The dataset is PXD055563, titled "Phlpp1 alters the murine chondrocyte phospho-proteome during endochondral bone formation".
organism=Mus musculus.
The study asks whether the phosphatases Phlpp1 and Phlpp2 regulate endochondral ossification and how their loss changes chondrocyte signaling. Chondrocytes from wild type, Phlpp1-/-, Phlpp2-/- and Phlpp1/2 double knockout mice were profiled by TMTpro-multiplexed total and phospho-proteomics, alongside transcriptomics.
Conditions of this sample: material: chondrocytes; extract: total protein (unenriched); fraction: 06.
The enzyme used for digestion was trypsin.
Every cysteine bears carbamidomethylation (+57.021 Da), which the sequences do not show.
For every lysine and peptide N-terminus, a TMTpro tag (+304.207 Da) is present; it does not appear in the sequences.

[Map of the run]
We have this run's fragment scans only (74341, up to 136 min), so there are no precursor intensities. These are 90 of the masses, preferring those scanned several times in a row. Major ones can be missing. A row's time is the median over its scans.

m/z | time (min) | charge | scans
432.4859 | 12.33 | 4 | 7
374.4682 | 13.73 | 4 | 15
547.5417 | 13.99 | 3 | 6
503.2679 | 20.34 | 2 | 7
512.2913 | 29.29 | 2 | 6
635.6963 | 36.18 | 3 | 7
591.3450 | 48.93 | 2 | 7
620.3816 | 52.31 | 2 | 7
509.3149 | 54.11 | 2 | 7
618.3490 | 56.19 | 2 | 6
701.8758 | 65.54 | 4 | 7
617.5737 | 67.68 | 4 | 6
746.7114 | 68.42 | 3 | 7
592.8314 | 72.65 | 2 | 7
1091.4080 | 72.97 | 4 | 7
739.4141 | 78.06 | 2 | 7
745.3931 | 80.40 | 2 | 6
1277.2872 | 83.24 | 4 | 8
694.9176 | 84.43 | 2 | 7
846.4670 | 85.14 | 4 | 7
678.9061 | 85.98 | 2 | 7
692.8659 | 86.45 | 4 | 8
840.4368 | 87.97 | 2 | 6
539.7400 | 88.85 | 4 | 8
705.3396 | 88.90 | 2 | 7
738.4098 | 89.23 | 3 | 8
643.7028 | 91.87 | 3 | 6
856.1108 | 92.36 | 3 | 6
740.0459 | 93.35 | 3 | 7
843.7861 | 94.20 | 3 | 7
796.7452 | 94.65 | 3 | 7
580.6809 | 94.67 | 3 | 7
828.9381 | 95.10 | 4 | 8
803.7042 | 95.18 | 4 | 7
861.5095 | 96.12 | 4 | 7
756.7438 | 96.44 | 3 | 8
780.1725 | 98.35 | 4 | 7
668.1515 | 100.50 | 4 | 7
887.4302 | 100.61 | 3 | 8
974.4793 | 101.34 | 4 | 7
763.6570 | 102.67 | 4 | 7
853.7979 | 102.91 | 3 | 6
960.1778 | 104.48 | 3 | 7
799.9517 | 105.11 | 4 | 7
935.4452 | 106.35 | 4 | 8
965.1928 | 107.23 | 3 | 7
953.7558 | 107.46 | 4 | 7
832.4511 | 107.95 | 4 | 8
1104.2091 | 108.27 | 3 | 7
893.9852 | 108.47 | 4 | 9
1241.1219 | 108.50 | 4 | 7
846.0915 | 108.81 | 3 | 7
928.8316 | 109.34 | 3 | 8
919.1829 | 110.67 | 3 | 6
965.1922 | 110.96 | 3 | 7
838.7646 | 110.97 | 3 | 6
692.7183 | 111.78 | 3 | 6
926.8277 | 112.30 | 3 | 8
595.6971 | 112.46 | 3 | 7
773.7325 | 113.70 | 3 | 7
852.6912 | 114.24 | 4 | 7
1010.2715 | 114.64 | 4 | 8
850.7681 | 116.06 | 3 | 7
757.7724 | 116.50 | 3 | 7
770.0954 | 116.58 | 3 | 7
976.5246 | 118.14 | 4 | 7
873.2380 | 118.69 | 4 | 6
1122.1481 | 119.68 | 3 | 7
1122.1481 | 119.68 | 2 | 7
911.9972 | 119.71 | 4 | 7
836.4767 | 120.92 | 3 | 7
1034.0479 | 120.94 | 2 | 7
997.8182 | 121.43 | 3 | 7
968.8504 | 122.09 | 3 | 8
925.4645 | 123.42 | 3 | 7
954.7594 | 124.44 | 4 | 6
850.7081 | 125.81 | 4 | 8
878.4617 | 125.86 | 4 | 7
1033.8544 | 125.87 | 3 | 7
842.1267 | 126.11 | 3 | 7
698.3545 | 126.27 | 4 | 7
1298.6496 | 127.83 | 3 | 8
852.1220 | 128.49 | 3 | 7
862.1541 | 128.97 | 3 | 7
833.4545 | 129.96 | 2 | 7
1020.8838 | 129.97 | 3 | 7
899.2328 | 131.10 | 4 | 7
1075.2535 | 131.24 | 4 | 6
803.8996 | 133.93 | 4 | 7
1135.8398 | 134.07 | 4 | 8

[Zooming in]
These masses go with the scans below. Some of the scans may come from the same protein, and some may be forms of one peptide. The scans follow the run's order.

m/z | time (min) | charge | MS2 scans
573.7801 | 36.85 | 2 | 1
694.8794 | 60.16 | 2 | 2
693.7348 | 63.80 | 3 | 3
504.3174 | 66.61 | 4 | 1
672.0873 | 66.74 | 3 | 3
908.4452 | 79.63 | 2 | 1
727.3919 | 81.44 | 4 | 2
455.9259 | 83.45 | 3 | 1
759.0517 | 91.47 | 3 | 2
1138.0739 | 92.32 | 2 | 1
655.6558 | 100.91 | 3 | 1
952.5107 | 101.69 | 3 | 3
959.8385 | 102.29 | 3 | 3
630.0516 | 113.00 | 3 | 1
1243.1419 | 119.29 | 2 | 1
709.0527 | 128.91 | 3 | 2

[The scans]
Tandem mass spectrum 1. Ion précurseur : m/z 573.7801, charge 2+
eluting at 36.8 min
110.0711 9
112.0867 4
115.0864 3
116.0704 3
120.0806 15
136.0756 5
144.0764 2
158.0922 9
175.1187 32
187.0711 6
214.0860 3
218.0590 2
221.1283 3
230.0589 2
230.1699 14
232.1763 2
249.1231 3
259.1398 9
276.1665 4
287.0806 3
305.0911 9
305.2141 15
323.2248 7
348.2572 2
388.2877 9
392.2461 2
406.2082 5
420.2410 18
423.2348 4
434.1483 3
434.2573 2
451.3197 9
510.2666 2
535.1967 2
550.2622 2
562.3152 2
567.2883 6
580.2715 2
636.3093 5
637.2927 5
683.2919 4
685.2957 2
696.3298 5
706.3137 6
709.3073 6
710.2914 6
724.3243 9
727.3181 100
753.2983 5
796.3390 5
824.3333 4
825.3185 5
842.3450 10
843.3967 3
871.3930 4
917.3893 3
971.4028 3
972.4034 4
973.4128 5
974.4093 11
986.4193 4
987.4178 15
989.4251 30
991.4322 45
Best match: N(deam)CGSFTR
How sure: 99%
Not ruled out: none
From: ATP-citrate synthase (Acly, Q91V92)
Labelled peaks: 112.0867 immonium R-17; 120.0806 immonium F; 158.0922 y1-17; 175.1187 y1; 218.0590 internal CG; 221.1283 internal FT-28; 249.1231 internal FT; 259.1398 y2-17; 276.1665 y2; 287.0806 internal CGS-18; 305.0911 internal CGS; 305.2141 intact tag; 392.2461 a1; 406.2082 y3-17; 420.2410 b1; 423.2348 y3; 510.2666 y4; 550.2622 y5-17; 567.2883 y5; 580.2715 b2; 637.2927 b3; 696.3298 a4; 706.3137 b4-18; 709.3073 y6-18; 710.2914 y6-17; 724.3243 b4; 727.3181 y6; 843.3967 a5; 871.3930 b5

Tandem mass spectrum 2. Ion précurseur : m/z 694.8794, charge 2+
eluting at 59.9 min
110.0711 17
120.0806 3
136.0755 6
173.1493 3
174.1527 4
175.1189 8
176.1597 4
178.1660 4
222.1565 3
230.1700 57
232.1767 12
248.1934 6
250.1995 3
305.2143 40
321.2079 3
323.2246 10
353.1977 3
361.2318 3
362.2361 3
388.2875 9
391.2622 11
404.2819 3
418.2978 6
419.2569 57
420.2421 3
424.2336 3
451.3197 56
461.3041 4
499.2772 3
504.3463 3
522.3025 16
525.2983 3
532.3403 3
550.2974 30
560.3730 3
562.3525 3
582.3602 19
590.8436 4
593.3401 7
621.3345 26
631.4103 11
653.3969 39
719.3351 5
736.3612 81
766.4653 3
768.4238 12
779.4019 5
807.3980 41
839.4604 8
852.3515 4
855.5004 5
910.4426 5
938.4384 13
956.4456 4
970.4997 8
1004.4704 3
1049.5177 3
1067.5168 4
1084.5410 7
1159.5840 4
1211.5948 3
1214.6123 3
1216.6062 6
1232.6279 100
Best match: NMADAMK
How sure: 99%
Not ruled out: none
From: ATP-citrate synthase (Acly, Q91V92)
Labelled peaks: 305.2143 intact tag; 391.2622 a1; 419.2569 b1; 451.3197 y1; 522.3025 a2; 550.2974 b2; 582.3602 y2; 593.3401 a3; 621.3345 b3; 653.3969 y3; 719.3351 b4-17; 736.3612 b4; 768.4238 y4; 779.4019 a5; 807.3980 b5; 839.4604 y5; 910.4426 a6; 938.4384 b6; 970.4997 y6

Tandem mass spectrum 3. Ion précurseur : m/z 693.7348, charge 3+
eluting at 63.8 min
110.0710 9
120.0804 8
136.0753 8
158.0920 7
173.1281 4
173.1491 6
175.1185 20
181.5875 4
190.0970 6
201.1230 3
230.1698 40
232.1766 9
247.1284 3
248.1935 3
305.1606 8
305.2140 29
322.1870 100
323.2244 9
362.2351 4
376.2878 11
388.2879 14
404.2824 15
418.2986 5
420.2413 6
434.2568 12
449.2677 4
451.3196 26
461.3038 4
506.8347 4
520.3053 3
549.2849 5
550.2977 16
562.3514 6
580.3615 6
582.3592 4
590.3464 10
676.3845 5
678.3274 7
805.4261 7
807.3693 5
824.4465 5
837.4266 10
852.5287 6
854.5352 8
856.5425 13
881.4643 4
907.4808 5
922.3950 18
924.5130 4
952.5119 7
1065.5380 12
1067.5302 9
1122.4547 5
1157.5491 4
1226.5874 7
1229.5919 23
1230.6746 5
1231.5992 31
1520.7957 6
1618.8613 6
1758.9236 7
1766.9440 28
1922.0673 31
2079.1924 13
Best match: VGEFSGAN(deam)KEK
How sure: 98%
Not ruled out: none
From: Thioredoxin (Txn, P10639)
Labelled peaks: 120.0804 immonium F; 305.2140 intact tag; 376.2878 a1; 404.2824 b1; 451.3196 y1; 461.3038 b2; 506.8347 y3(2+); 562.3514 a3; 580.3615 y2; 590.3464 b3; 824.4465 b5; 881.4643 b6; 924.5130 a7; 952.5119 b7; 1067.5302 b8; 2079.1924 p

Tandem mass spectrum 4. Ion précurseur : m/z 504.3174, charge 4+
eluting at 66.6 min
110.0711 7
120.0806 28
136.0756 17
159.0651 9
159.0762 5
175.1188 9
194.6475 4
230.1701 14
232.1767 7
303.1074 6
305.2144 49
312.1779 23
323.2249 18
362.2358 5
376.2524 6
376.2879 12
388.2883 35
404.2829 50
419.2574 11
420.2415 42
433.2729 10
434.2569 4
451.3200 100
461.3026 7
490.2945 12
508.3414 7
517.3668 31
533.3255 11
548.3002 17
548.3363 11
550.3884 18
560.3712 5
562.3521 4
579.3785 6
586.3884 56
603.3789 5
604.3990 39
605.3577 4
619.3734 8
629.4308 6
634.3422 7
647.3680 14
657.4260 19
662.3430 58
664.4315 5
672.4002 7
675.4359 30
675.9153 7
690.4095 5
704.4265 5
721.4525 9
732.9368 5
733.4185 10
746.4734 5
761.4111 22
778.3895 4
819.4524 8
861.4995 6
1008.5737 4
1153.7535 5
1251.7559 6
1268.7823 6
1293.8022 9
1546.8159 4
Best match: VLSAADKGNVK
How sure: 99%
Not ruled out: none
From: Hemoglobin subunit alpha (HBA, P01966, Bos taurus) (or a close relative), a common contaminant
Labelled peaks: 159.0762 internal SA; 305.2144 intact tag; 376.2879 a1; 404.2829 b1; 451.3200 y1; 517.3668 b2; 548.3363 internal DK; 550.3884 y2; 586.3884 b3-18; 604.3990 b3; 605.3577 internal DKG; 619.3734 internal ADK; 657.4260 b4-18; 664.4315 y3; 675.4359 b4; 675.9153 b8(2+); 690.4095 internal AADK; 704.4265 y4-17; 721.4525 y4; 732.9368 b9(2+); 746.4734 b5; 861.4995 b6; 1153.7535 y5; 1251.7559 y6-17; 1268.7823 y6; 1293.8022 b7

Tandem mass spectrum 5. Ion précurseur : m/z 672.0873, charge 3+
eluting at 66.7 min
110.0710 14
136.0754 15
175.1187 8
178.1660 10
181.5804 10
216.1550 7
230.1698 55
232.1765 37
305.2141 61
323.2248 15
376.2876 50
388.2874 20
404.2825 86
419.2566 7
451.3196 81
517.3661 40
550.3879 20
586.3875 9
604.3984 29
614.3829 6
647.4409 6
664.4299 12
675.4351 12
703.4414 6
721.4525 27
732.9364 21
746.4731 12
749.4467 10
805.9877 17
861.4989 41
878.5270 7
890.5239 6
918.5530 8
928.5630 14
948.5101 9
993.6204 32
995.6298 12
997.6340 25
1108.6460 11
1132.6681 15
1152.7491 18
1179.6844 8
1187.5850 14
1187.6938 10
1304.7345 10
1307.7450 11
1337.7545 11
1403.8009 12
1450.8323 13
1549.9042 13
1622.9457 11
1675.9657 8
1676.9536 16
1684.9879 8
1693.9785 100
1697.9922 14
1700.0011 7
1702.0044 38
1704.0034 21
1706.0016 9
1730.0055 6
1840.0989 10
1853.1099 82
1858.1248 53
Same neutral mass as scan 4, in a different charge state and at about the same time. Shared peaks include scan 4's b4, b5, b6, b9(2+), y1, y2, y3 and y4.
Best match: VLSAADKGNVK
How sure: 99%
Not ruled out: none
From: Hemoglobin subunit alpha (HBA, P01966, Bos taurus) (or a close relative), a common contaminant
Labelled peaks: 305.2141 intact tag; 376.2876 a1; 404.2825 b1; 451.3196 y1; 517.3661 b2; 550.3879 y2; 586.3875 b3-18; 604.3984 b3; 647.4409 a4; 664.4299 y3; 675.4351 b4; 703.4414 y4-18; 721.4525 y4; 732.9364 b9(2+); 746.4731 b5; 749.4467 y9(2+); 805.9877 y10(2+); 861.4989 b6

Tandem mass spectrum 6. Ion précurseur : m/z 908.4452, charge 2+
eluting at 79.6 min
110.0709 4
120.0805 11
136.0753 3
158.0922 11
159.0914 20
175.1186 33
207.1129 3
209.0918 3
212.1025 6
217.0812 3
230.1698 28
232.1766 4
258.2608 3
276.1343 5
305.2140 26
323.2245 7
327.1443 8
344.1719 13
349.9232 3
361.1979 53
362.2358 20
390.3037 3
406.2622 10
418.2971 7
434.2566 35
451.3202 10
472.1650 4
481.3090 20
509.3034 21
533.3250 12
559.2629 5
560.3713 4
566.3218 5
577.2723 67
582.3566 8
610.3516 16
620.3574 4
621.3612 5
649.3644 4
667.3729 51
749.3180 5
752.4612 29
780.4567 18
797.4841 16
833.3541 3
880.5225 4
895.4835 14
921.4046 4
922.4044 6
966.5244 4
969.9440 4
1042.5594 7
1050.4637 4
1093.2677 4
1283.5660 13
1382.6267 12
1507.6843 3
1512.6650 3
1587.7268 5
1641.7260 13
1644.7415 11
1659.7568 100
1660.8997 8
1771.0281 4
Best match: EVSFQATGDSEWR
How sure: 99%
Not ruled out: none
From: Complement component 1 Q subcomponent-binding protein, mitochondrial (C1qbp, Q8R5L1)
Labelled peaks: 120.0805 immonium F; 158.0922 y1-17; 159.0914 immonium W; 175.1186 y1; 305.2140 intact tag; 344.1719 y2-17; 361.1979 y2; 406.2622 a1; 434.2566 b1; 533.3250 b2; 559.2629 y4-18; 577.2723 y4; 620.3574 b3; 749.3180 y6; 895.4835 b5; 921.4046 y8; 966.5244 b6; 1283.5660 y11; 1382.6267 y12

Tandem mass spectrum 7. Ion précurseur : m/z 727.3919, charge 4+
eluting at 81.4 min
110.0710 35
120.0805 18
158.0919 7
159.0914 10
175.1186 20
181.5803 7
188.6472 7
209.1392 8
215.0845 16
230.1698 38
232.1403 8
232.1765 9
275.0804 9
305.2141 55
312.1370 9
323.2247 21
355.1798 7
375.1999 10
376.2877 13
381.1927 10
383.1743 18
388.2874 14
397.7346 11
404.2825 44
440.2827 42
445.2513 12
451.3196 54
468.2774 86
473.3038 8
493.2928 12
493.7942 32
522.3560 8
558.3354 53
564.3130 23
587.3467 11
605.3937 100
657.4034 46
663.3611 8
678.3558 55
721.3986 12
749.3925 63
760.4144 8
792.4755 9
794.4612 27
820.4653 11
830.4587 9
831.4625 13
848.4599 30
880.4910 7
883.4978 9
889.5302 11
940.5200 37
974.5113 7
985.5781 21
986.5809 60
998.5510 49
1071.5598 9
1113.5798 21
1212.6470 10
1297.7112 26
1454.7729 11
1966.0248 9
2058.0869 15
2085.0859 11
Best match: VCNAVSPDKDVDGFHVINVGR
How sure: 99%
Not ruled out: none
From: Bifunctional methylenetetrahydrofolate dehydrogenase/cyclohydrolase, mitochondrial (Mthfd2, P18155)
Labelled peaks: 110.0710 immonium H; 120.0805 immonium F; 158.0919 y1-17; 175.1186 y1; 232.1403 y2; 305.2141 intact tag; 376.2877 a1; 397.7346 y7(2+); 404.2825 b1; 445.2513 y4; 558.3354 y5; 564.3130 b2; 657.4034 y6; 663.3611 internal DKD; 678.3558 b3; 721.3986 a4; 749.3925 b4; 760.4144 internal PDKD; 794.4612 y7; 820.4653 a5; 848.4599 b5; 880.4910 y13(2+); 974.5113 b13-18(2+); 998.5510 y9; 1113.5798 y10; 1212.6470 y11; 1966.0248 b13

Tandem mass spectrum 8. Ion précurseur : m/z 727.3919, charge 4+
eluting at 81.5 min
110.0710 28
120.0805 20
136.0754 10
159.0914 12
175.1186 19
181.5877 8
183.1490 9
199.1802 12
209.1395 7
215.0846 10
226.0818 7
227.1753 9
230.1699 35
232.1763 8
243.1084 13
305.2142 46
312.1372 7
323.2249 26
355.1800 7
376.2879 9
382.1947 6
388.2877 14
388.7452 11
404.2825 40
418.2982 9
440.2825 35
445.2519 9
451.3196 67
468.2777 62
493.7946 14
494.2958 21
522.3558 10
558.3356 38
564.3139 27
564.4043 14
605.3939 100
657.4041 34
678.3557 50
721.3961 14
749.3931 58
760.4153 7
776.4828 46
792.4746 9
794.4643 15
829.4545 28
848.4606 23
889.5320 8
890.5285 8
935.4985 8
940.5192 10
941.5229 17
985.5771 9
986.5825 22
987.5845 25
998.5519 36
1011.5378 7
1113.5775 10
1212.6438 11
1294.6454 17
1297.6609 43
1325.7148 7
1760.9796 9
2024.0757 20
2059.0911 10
The same precursor as scan 7 and at about the same time. Shared peaks include scan 7's y1, y4, y5, y6, y7, y9, y10 and y11.
Best match: VCNAVSPDKDVDGFHVINVGR
How sure: 99%
Not ruled out: none
From: Bifunctional methylenetetrahydrofolate dehydrogenase/cyclohydrolase, mitochondrial (Mthfd2, P18155)
Labelled peaks: 110.0710 immonium H; 120.0805 immonium F; 175.1186 y1; 305.2142 intact tag; 376.2879 a1; 404.2825 b1; 445.2519 y4; 558.3356 y5; 564.3139 b2; 657.4041 y6; 678.3557 b3; 721.3961 a4; 749.3931 b4; 760.4153 internal PDKD; 794.4643 y7; 848.4606 b5; 935.4985 b6; 941.5229 y8; 998.5519 y9; 1113.5775 y10; 1212.6438 y11; 2059.0911 y16

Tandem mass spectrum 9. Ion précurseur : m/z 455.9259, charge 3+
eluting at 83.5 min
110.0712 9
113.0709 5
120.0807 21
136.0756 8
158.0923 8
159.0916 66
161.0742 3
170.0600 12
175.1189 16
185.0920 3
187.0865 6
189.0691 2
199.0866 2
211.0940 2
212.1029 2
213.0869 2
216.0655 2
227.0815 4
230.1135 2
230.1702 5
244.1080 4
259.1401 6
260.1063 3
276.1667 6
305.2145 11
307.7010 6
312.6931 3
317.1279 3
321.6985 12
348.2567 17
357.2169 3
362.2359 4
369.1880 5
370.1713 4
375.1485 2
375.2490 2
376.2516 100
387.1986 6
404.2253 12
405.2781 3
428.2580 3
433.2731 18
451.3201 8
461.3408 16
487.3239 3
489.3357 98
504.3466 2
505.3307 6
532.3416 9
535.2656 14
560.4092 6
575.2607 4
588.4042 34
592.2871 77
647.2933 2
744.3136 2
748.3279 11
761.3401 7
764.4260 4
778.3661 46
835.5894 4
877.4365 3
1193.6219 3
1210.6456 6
Best match: AIVWGMQTR
How sure: 99%
Not ruled out: none
From: ATP-citrate synthase (Acly, Q91V92)
Labelled peaks: 158.0923 y1-17; 159.0916 immonium W; 161.0742 internal GM-28; 175.1189 y1; 189.0691 internal GM; 212.1029 internal QT-18; 230.1135 internal QT; 244.1080 internal WG; 259.1401 y2-17; 260.1063 internal MQ; 276.1667 y2; 305.2145 intact tag; 317.1279 internal GMQ; 348.2567 a1; 375.1485 internal WGM; 376.2516 b1; 387.1986 y3-17; 404.2253 y3; 461.3408 a2; 489.3357 b2; 535.2656 y4; 560.4092 a3; 575.2607 y5-17; 588.4042 b3; 592.2871 y5; 761.3401 y6-17; 778.3661 y6; 877.4365 y7

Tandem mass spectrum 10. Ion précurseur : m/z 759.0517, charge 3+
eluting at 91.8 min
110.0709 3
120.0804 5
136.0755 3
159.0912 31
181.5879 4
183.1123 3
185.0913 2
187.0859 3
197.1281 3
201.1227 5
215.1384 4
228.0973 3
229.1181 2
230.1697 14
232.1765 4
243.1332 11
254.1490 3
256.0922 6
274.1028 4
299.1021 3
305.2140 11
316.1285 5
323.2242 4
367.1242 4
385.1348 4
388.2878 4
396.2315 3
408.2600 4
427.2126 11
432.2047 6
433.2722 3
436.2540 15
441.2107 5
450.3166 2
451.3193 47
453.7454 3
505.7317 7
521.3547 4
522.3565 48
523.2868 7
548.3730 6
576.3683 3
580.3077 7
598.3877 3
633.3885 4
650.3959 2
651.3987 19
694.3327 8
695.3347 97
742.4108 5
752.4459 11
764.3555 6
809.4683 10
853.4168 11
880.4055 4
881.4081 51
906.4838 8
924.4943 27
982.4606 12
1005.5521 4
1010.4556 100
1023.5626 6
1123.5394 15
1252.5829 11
Best match: MSGDWELEVN(deam)GTEAK
How sure: 99%
Not ruled out: none
From: Complement component 1 Q subcomponent-binding protein, mitochondrial (C1qbp, Q8R5L1)
Labelled peaks: 159.0912 immonium W; 201.1227 internal EV-28; 215.1384 internal EL-28; 229.1181 internal EV; 243.1332 internal EL; 256.0922 internal N(deam)GT-18; 274.1028 internal N(deam)GT; 305.2140 intact tag; 316.1285 internal WE; 396.2315 y5-18(2+); 408.2600 a1; 436.2540 b1; 451.3193 y1; 453.7454 y6-18(2+); 522.3565 y2; 523.2868 b2; 580.3077 b3; 633.3885 y3-18; 651.3987 y3; 695.3347 b4; 752.4459 y4; 809.4683 y5; 853.4168 a5; 881.4081 b5; 906.4838 y6-18; 924.4943 y6; 982.4606 a6; 1005.5521 y7-18; 1010.4556 b6; 1023.5626 y7; 1123.5394 b7; 1252.5829 b8

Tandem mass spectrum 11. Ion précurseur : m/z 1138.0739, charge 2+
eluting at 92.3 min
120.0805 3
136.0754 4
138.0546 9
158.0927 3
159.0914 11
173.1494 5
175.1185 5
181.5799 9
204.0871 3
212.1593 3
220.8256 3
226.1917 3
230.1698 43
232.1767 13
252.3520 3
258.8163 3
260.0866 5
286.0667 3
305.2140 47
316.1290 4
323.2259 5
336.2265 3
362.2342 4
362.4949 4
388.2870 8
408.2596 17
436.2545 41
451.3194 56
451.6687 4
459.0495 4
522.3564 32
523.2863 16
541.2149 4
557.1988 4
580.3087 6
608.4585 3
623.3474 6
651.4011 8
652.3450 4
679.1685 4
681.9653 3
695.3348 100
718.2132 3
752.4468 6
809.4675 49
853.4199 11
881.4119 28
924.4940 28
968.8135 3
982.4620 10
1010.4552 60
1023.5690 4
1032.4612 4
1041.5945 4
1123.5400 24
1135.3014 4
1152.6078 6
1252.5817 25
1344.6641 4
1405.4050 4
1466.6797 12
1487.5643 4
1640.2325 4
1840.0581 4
The same neutral mass as scan 10, in a different charge state. The peaks in common include scan 10's b8, y1, y2, y3, y4, y5, y6 and y7.
Best match: MSGDWELEVN(deam)GTEAK
How sure: 99%
Not ruled out: none
From: Complement component 1 Q subcomponent-binding protein, mitochondrial (C1qbp, Q8R5L1)
Labelled peaks: 159.0914 immonium W; 260.0866 internal SGD; 305.2140 intact tag; 316.1290 internal WE; 408.2596 a1; 436.2545 b1; 451.3194 y1; 522.3564 y2; 523.2863 b2; 580.3087 b3; 651.4011 y3; 695.3348 b4; 752.4468 y4; 809.4675 y5; 853.4199 a5; 881.4119 b5; 924.4940 y6; 982.4620 a6; 1010.4552 b6; 1023.5690 y7; 1123.5400 b7; 1152.6078 y8; 1252.5817 b8; 1466.6797 b10

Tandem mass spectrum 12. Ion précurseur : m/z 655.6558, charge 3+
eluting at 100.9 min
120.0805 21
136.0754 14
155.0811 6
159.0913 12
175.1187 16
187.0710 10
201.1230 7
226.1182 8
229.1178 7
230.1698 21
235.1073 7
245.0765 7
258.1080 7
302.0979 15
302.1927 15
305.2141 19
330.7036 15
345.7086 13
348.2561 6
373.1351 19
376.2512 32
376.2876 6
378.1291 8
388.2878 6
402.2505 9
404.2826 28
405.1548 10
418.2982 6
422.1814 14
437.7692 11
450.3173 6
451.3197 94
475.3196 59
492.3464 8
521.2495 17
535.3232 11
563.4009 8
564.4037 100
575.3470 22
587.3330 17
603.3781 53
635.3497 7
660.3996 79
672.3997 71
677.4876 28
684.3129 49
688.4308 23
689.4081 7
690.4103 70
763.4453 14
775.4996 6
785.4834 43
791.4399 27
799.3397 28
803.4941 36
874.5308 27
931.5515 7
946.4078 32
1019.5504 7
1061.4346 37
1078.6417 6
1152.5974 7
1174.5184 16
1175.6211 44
Best match: AVQGMLDFDYVCSR
How sure: 99%
Not ruled out: none
From: ATP-citrate synthase (Acly, Q91V92)
Labelled peaks: 120.0805 immonium F; 136.0754 immonium Y; 175.1187 y1; 305.2141 intact tag; 348.2561 a1; 376.2512 b1; 378.1291 internal DFD; 405.1548 y3-17; 422.1814 y3; 475.3196 b2; 521.2495 y4; 603.3781 b3; 660.3996 b4; 684.3129 y5; 763.4453 a5; 791.4399 b5; 799.3397 y6; 946.4078 y7; 1019.5504 b7; 1061.4346 y8; 1174.5184 y9

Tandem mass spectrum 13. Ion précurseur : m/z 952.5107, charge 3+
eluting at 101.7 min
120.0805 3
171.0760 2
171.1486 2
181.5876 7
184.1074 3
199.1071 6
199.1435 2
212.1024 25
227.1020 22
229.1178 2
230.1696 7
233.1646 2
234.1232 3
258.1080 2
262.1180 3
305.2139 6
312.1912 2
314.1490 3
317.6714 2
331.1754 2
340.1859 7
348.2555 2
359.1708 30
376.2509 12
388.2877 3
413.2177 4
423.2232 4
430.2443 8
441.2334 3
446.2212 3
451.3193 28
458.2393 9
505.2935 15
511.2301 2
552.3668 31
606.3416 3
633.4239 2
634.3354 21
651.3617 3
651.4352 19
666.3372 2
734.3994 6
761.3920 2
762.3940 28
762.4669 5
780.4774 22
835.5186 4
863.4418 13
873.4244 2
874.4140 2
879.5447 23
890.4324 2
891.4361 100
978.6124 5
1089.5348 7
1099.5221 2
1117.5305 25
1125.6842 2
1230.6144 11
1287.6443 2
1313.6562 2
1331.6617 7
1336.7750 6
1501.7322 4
Best match: AEEQEPELTSTPNFVVEVTK
How sure: 99%
Not ruled out: none
From: Complement component 1 Q subcomponent-binding protein, mitochondrial (C1qbp, Q8R5L1)
Labelled peaks: 120.0805 immonium F; 171.1486 internal VV-28; 184.1074 internal PN-28; 199.1071 internal TP; 199.1435 internal VV; 212.1024 internal PN; 227.1020 internal EP; 229.1178 internal VE; 234.1232 internal NF-28; 258.1080 internal EQ; 262.1180 internal NF; 305.2139 intact tag; 340.1859 internal PEL; 348.2555 a1; 359.1708 internal PNF; 376.2509 b1; 441.2334 internal PELT; 451.3193 y1; 458.2393 internal PNFV; 505.2935 b2; 552.3668 y2; 606.3416 a3; 633.4239 y3-18; 634.3354 b3; 651.4352 y3; 734.3994 a4; 762.3940 b4; 762.4669 y4-18; 780.4774 y4; 863.4418 a5; 873.4244 b5-18; 874.4140 b5-17; 879.5447 y5; 891.4361 b5; 978.6124 y6; 1089.5348 a7; 1099.5221 b7-18; 1117.5305 b7; 1125.6842 y7; 1230.6144 b8; 1313.6562 b9-18; 1331.6617 b9; 1336.7750 y9; 1501.7322 b11-18

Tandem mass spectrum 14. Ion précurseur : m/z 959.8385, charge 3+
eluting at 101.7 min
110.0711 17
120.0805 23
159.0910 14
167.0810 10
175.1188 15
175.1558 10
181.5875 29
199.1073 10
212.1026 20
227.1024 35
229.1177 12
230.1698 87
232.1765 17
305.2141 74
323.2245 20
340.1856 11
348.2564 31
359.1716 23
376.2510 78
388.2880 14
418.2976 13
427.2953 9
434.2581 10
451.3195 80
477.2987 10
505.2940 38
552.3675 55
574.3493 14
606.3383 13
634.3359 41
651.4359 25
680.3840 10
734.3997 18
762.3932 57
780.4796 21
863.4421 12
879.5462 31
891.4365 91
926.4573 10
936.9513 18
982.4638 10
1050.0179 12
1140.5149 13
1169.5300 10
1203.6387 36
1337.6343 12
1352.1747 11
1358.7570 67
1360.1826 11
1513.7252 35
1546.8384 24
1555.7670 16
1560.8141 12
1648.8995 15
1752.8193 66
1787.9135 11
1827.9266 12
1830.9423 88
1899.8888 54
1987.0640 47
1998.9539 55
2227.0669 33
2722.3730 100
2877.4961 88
Best match: none found

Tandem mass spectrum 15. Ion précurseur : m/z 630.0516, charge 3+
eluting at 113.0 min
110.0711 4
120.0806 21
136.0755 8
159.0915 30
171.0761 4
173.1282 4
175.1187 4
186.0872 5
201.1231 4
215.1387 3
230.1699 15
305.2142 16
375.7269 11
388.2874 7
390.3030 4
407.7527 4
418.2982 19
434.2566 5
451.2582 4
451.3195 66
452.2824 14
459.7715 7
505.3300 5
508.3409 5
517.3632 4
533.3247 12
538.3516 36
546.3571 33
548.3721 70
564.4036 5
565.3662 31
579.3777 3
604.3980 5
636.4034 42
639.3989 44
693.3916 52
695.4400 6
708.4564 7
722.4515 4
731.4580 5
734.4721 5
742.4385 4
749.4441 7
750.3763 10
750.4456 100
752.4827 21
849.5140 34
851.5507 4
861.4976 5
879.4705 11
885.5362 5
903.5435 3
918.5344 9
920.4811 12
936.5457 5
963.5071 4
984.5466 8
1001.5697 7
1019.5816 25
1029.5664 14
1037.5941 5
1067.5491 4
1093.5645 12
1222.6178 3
Best match: FLANVSTVLTSK
How sure: 99%
Not ruled out: none
From: Hemoglobin subunit alpha (HBA, P01966, Bos taurus) (or a close relative), a common contaminant
Labelled peaks: 120.0806 immonium F; 173.1282 internal TV-28; 186.0872 internal AN; 201.1231 internal TV; 215.1387 internal LT; 305.2142 intact tag; 451.3195 y1; 452.2824 b1; 538.3516 y2; 565.3662 b2; 636.4034 b3; 639.3989 y3; 722.4515 a4; 734.4721 y4-18; 750.4456 b4; 752.4827 y4; 849.5140 b5; 851.5507 y5; 918.5344 b6-18; 936.5457 b6; 1019.5816 b7-18; 1037.5941 b7

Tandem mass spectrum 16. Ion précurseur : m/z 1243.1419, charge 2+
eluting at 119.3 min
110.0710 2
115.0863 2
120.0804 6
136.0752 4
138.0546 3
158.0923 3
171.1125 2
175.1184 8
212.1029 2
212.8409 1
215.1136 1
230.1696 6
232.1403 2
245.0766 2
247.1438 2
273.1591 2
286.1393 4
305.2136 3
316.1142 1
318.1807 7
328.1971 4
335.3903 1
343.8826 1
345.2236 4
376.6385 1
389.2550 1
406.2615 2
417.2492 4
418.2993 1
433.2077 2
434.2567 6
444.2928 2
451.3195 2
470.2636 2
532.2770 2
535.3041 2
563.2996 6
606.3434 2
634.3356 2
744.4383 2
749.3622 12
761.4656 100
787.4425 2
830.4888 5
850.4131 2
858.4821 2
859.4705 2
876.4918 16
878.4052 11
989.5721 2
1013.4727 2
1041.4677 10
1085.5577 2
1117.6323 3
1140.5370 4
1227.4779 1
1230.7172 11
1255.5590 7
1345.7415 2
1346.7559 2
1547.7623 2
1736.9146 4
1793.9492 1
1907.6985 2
Best match: EEADEYVDIGALN(deam)GIFVLGR
How sure: 99%
Not ruled out: none
From: ATP-citrate synthase (Acly, Q91V92)
Labelled peaks: 120.0804 immonium F; 136.0752 immonium Y; 158.0923 y1-17; 171.1125 internal IG; 175.1184 y1; 215.1136 y2-17; 232.1403 y2; 245.0766 internal DE; 247.1438 internal FV; 286.1393 internal DIG; 305.2136 intact tag; 316.1142 internal EAD; 318.1807 internal GIF; 328.1971 y3-17; 345.2236 y3; 406.2615 a1; 417.2492 internal GIFV; 433.2077 internal N(deam)GIF; 434.2567 b1; 444.2928 y4; 535.3041 a2; 563.2996 b2; 606.3434 a3; 634.3356 b3; 744.4383 y7-17; 749.3622 b4; 761.4656 y7; 850.4131 a5; 859.4705 y8-17; 876.4918 y8; 878.4052 b5; 989.5721 y9; 1013.4727 a6; 1041.4677 b6; 1117.6323 y11; 1140.5370 b7; 1230.7172 y12; 1255.5590 b8; 1345.7415 y13; 1346.7559 y13+i; 1736.9146 y16

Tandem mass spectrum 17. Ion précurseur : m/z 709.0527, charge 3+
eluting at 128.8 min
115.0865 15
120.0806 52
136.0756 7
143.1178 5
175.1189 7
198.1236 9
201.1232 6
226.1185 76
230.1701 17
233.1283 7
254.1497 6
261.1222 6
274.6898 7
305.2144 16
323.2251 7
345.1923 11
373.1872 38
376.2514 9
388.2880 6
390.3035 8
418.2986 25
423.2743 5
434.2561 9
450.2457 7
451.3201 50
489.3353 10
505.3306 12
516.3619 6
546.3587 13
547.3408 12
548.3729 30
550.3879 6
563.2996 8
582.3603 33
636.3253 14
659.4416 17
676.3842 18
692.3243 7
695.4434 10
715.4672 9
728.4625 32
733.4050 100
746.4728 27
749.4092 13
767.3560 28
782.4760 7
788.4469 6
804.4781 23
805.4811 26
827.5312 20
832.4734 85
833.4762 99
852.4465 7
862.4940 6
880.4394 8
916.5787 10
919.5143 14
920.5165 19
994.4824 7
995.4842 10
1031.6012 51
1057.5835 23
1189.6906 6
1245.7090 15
Best match: EEM(ox)GIGGVLGLLWFQR
How sure: 99%
Not ruled out: none
From: ATP-citrate synthase (Acly, Q91V92)
Labelled peaks: 120.0806 immonium F; 175.1189 y1; 305.2144 intact tag; 434.2561 b1; 450.2457 y3; 563.2996 b2; 636.3253 y4; 692.3243 b3-18; 749.4092 y5; 767.3560 b4; 852.4465 a5; 862.4940 y6; 880.4394 b5; 919.5143 y7; 994.4824 b7; 1245.7090 y11

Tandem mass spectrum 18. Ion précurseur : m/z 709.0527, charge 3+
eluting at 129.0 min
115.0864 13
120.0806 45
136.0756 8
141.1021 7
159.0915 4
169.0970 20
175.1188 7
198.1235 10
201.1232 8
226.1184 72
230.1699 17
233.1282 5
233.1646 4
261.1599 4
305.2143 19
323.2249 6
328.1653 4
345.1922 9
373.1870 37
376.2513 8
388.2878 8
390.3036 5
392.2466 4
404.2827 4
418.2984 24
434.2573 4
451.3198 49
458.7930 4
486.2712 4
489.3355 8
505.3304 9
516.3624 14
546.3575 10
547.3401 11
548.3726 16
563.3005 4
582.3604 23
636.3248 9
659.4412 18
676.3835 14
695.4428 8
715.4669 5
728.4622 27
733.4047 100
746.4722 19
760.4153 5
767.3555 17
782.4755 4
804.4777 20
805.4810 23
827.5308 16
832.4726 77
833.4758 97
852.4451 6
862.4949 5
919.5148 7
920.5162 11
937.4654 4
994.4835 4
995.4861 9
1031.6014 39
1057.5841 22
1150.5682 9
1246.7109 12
Same precursor as scan 17 and at about the same time. Recurring here: scan 17's b1, b2, b4, b7, y1, y4, y6 and y7.
Best match: EEM(ox)GIGGVLGLLWFQR
How sure: 90%
Not ruled out: none
From: ATP-citrate synthase (Acly, Q91V92)
Labelled peaks: 120.0806 immonium F; 159.0915 immonium W; 175.1188 y1; 305.2143 intact tag; 434.2573 b1; 563.3005 b2; 636.3248 y4; 767.3555 b4; 862.4949 y6; 919.5148 y7; 937.4654 b6; 994.4835 b7

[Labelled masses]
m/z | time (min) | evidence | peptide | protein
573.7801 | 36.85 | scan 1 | N(deam)CGSFTR | Acly
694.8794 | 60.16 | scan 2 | NMADAMK | Acly
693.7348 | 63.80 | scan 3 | VGEFSGAN(deam)KEK | Txn
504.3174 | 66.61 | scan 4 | VLSAADKGNVK | HBA of Bos taurus (or a close relative), a contaminant
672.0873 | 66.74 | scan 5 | VLSAADKGNVK | HBA of Bos taurus (or a close relative), a contaminant
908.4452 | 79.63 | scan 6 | EVSFQATGDSEWR | C1qbp
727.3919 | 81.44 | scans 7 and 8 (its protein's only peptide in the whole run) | VCNAVSPDKDVDGFHVINVGR | Mthfd2 (rests on one peptide)
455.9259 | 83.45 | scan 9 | AIVWGMQTR | Acly
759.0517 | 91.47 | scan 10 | MSGDWELEVN(deam)GTEAK | C1qbp
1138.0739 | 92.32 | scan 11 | MSGDWELEVN(deam)GTEAK | C1qbp
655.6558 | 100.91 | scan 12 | AVQGMLDFDYVCSR | Acly
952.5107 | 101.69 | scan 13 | AEEQEPELTSTPNFVVEVTK | C1qbp
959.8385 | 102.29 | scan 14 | unknown | -
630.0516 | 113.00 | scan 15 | FLANVSTVLTSK | HBA of Bos taurus (or a close relative), a contaminant
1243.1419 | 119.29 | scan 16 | EEADEYVDIGALN(deam)GIFVLGR | Acly
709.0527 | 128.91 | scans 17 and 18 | EEM(ox)GIGGVLGLLWFQR | Acly

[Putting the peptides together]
- Scans 1, 2, 9, 12, 16, 17 and 18: 6 peptides of ATP-citrate synthase (Acly, Q91V92). These scans cover residues 489-511, 545-551, 855-870 and 1029-1055 of its 1091 residues.
- Scans 4, 5 and 15: 2 peptides of Hemoglobin subunit alpha (HBA, P01966, Bos taurus), a common contaminant. These scans cover residues 2-12 and 129-140 of its 142 residues.
- Scans 6, 10, 11 and 13: 3 peptides of Complement component 1 Q subcomponent-binding protein, mitochondrial (C1qbp, Q8R5L1). These scans cover residues 103-117, 153-172 and 205-217 of its 279 residues.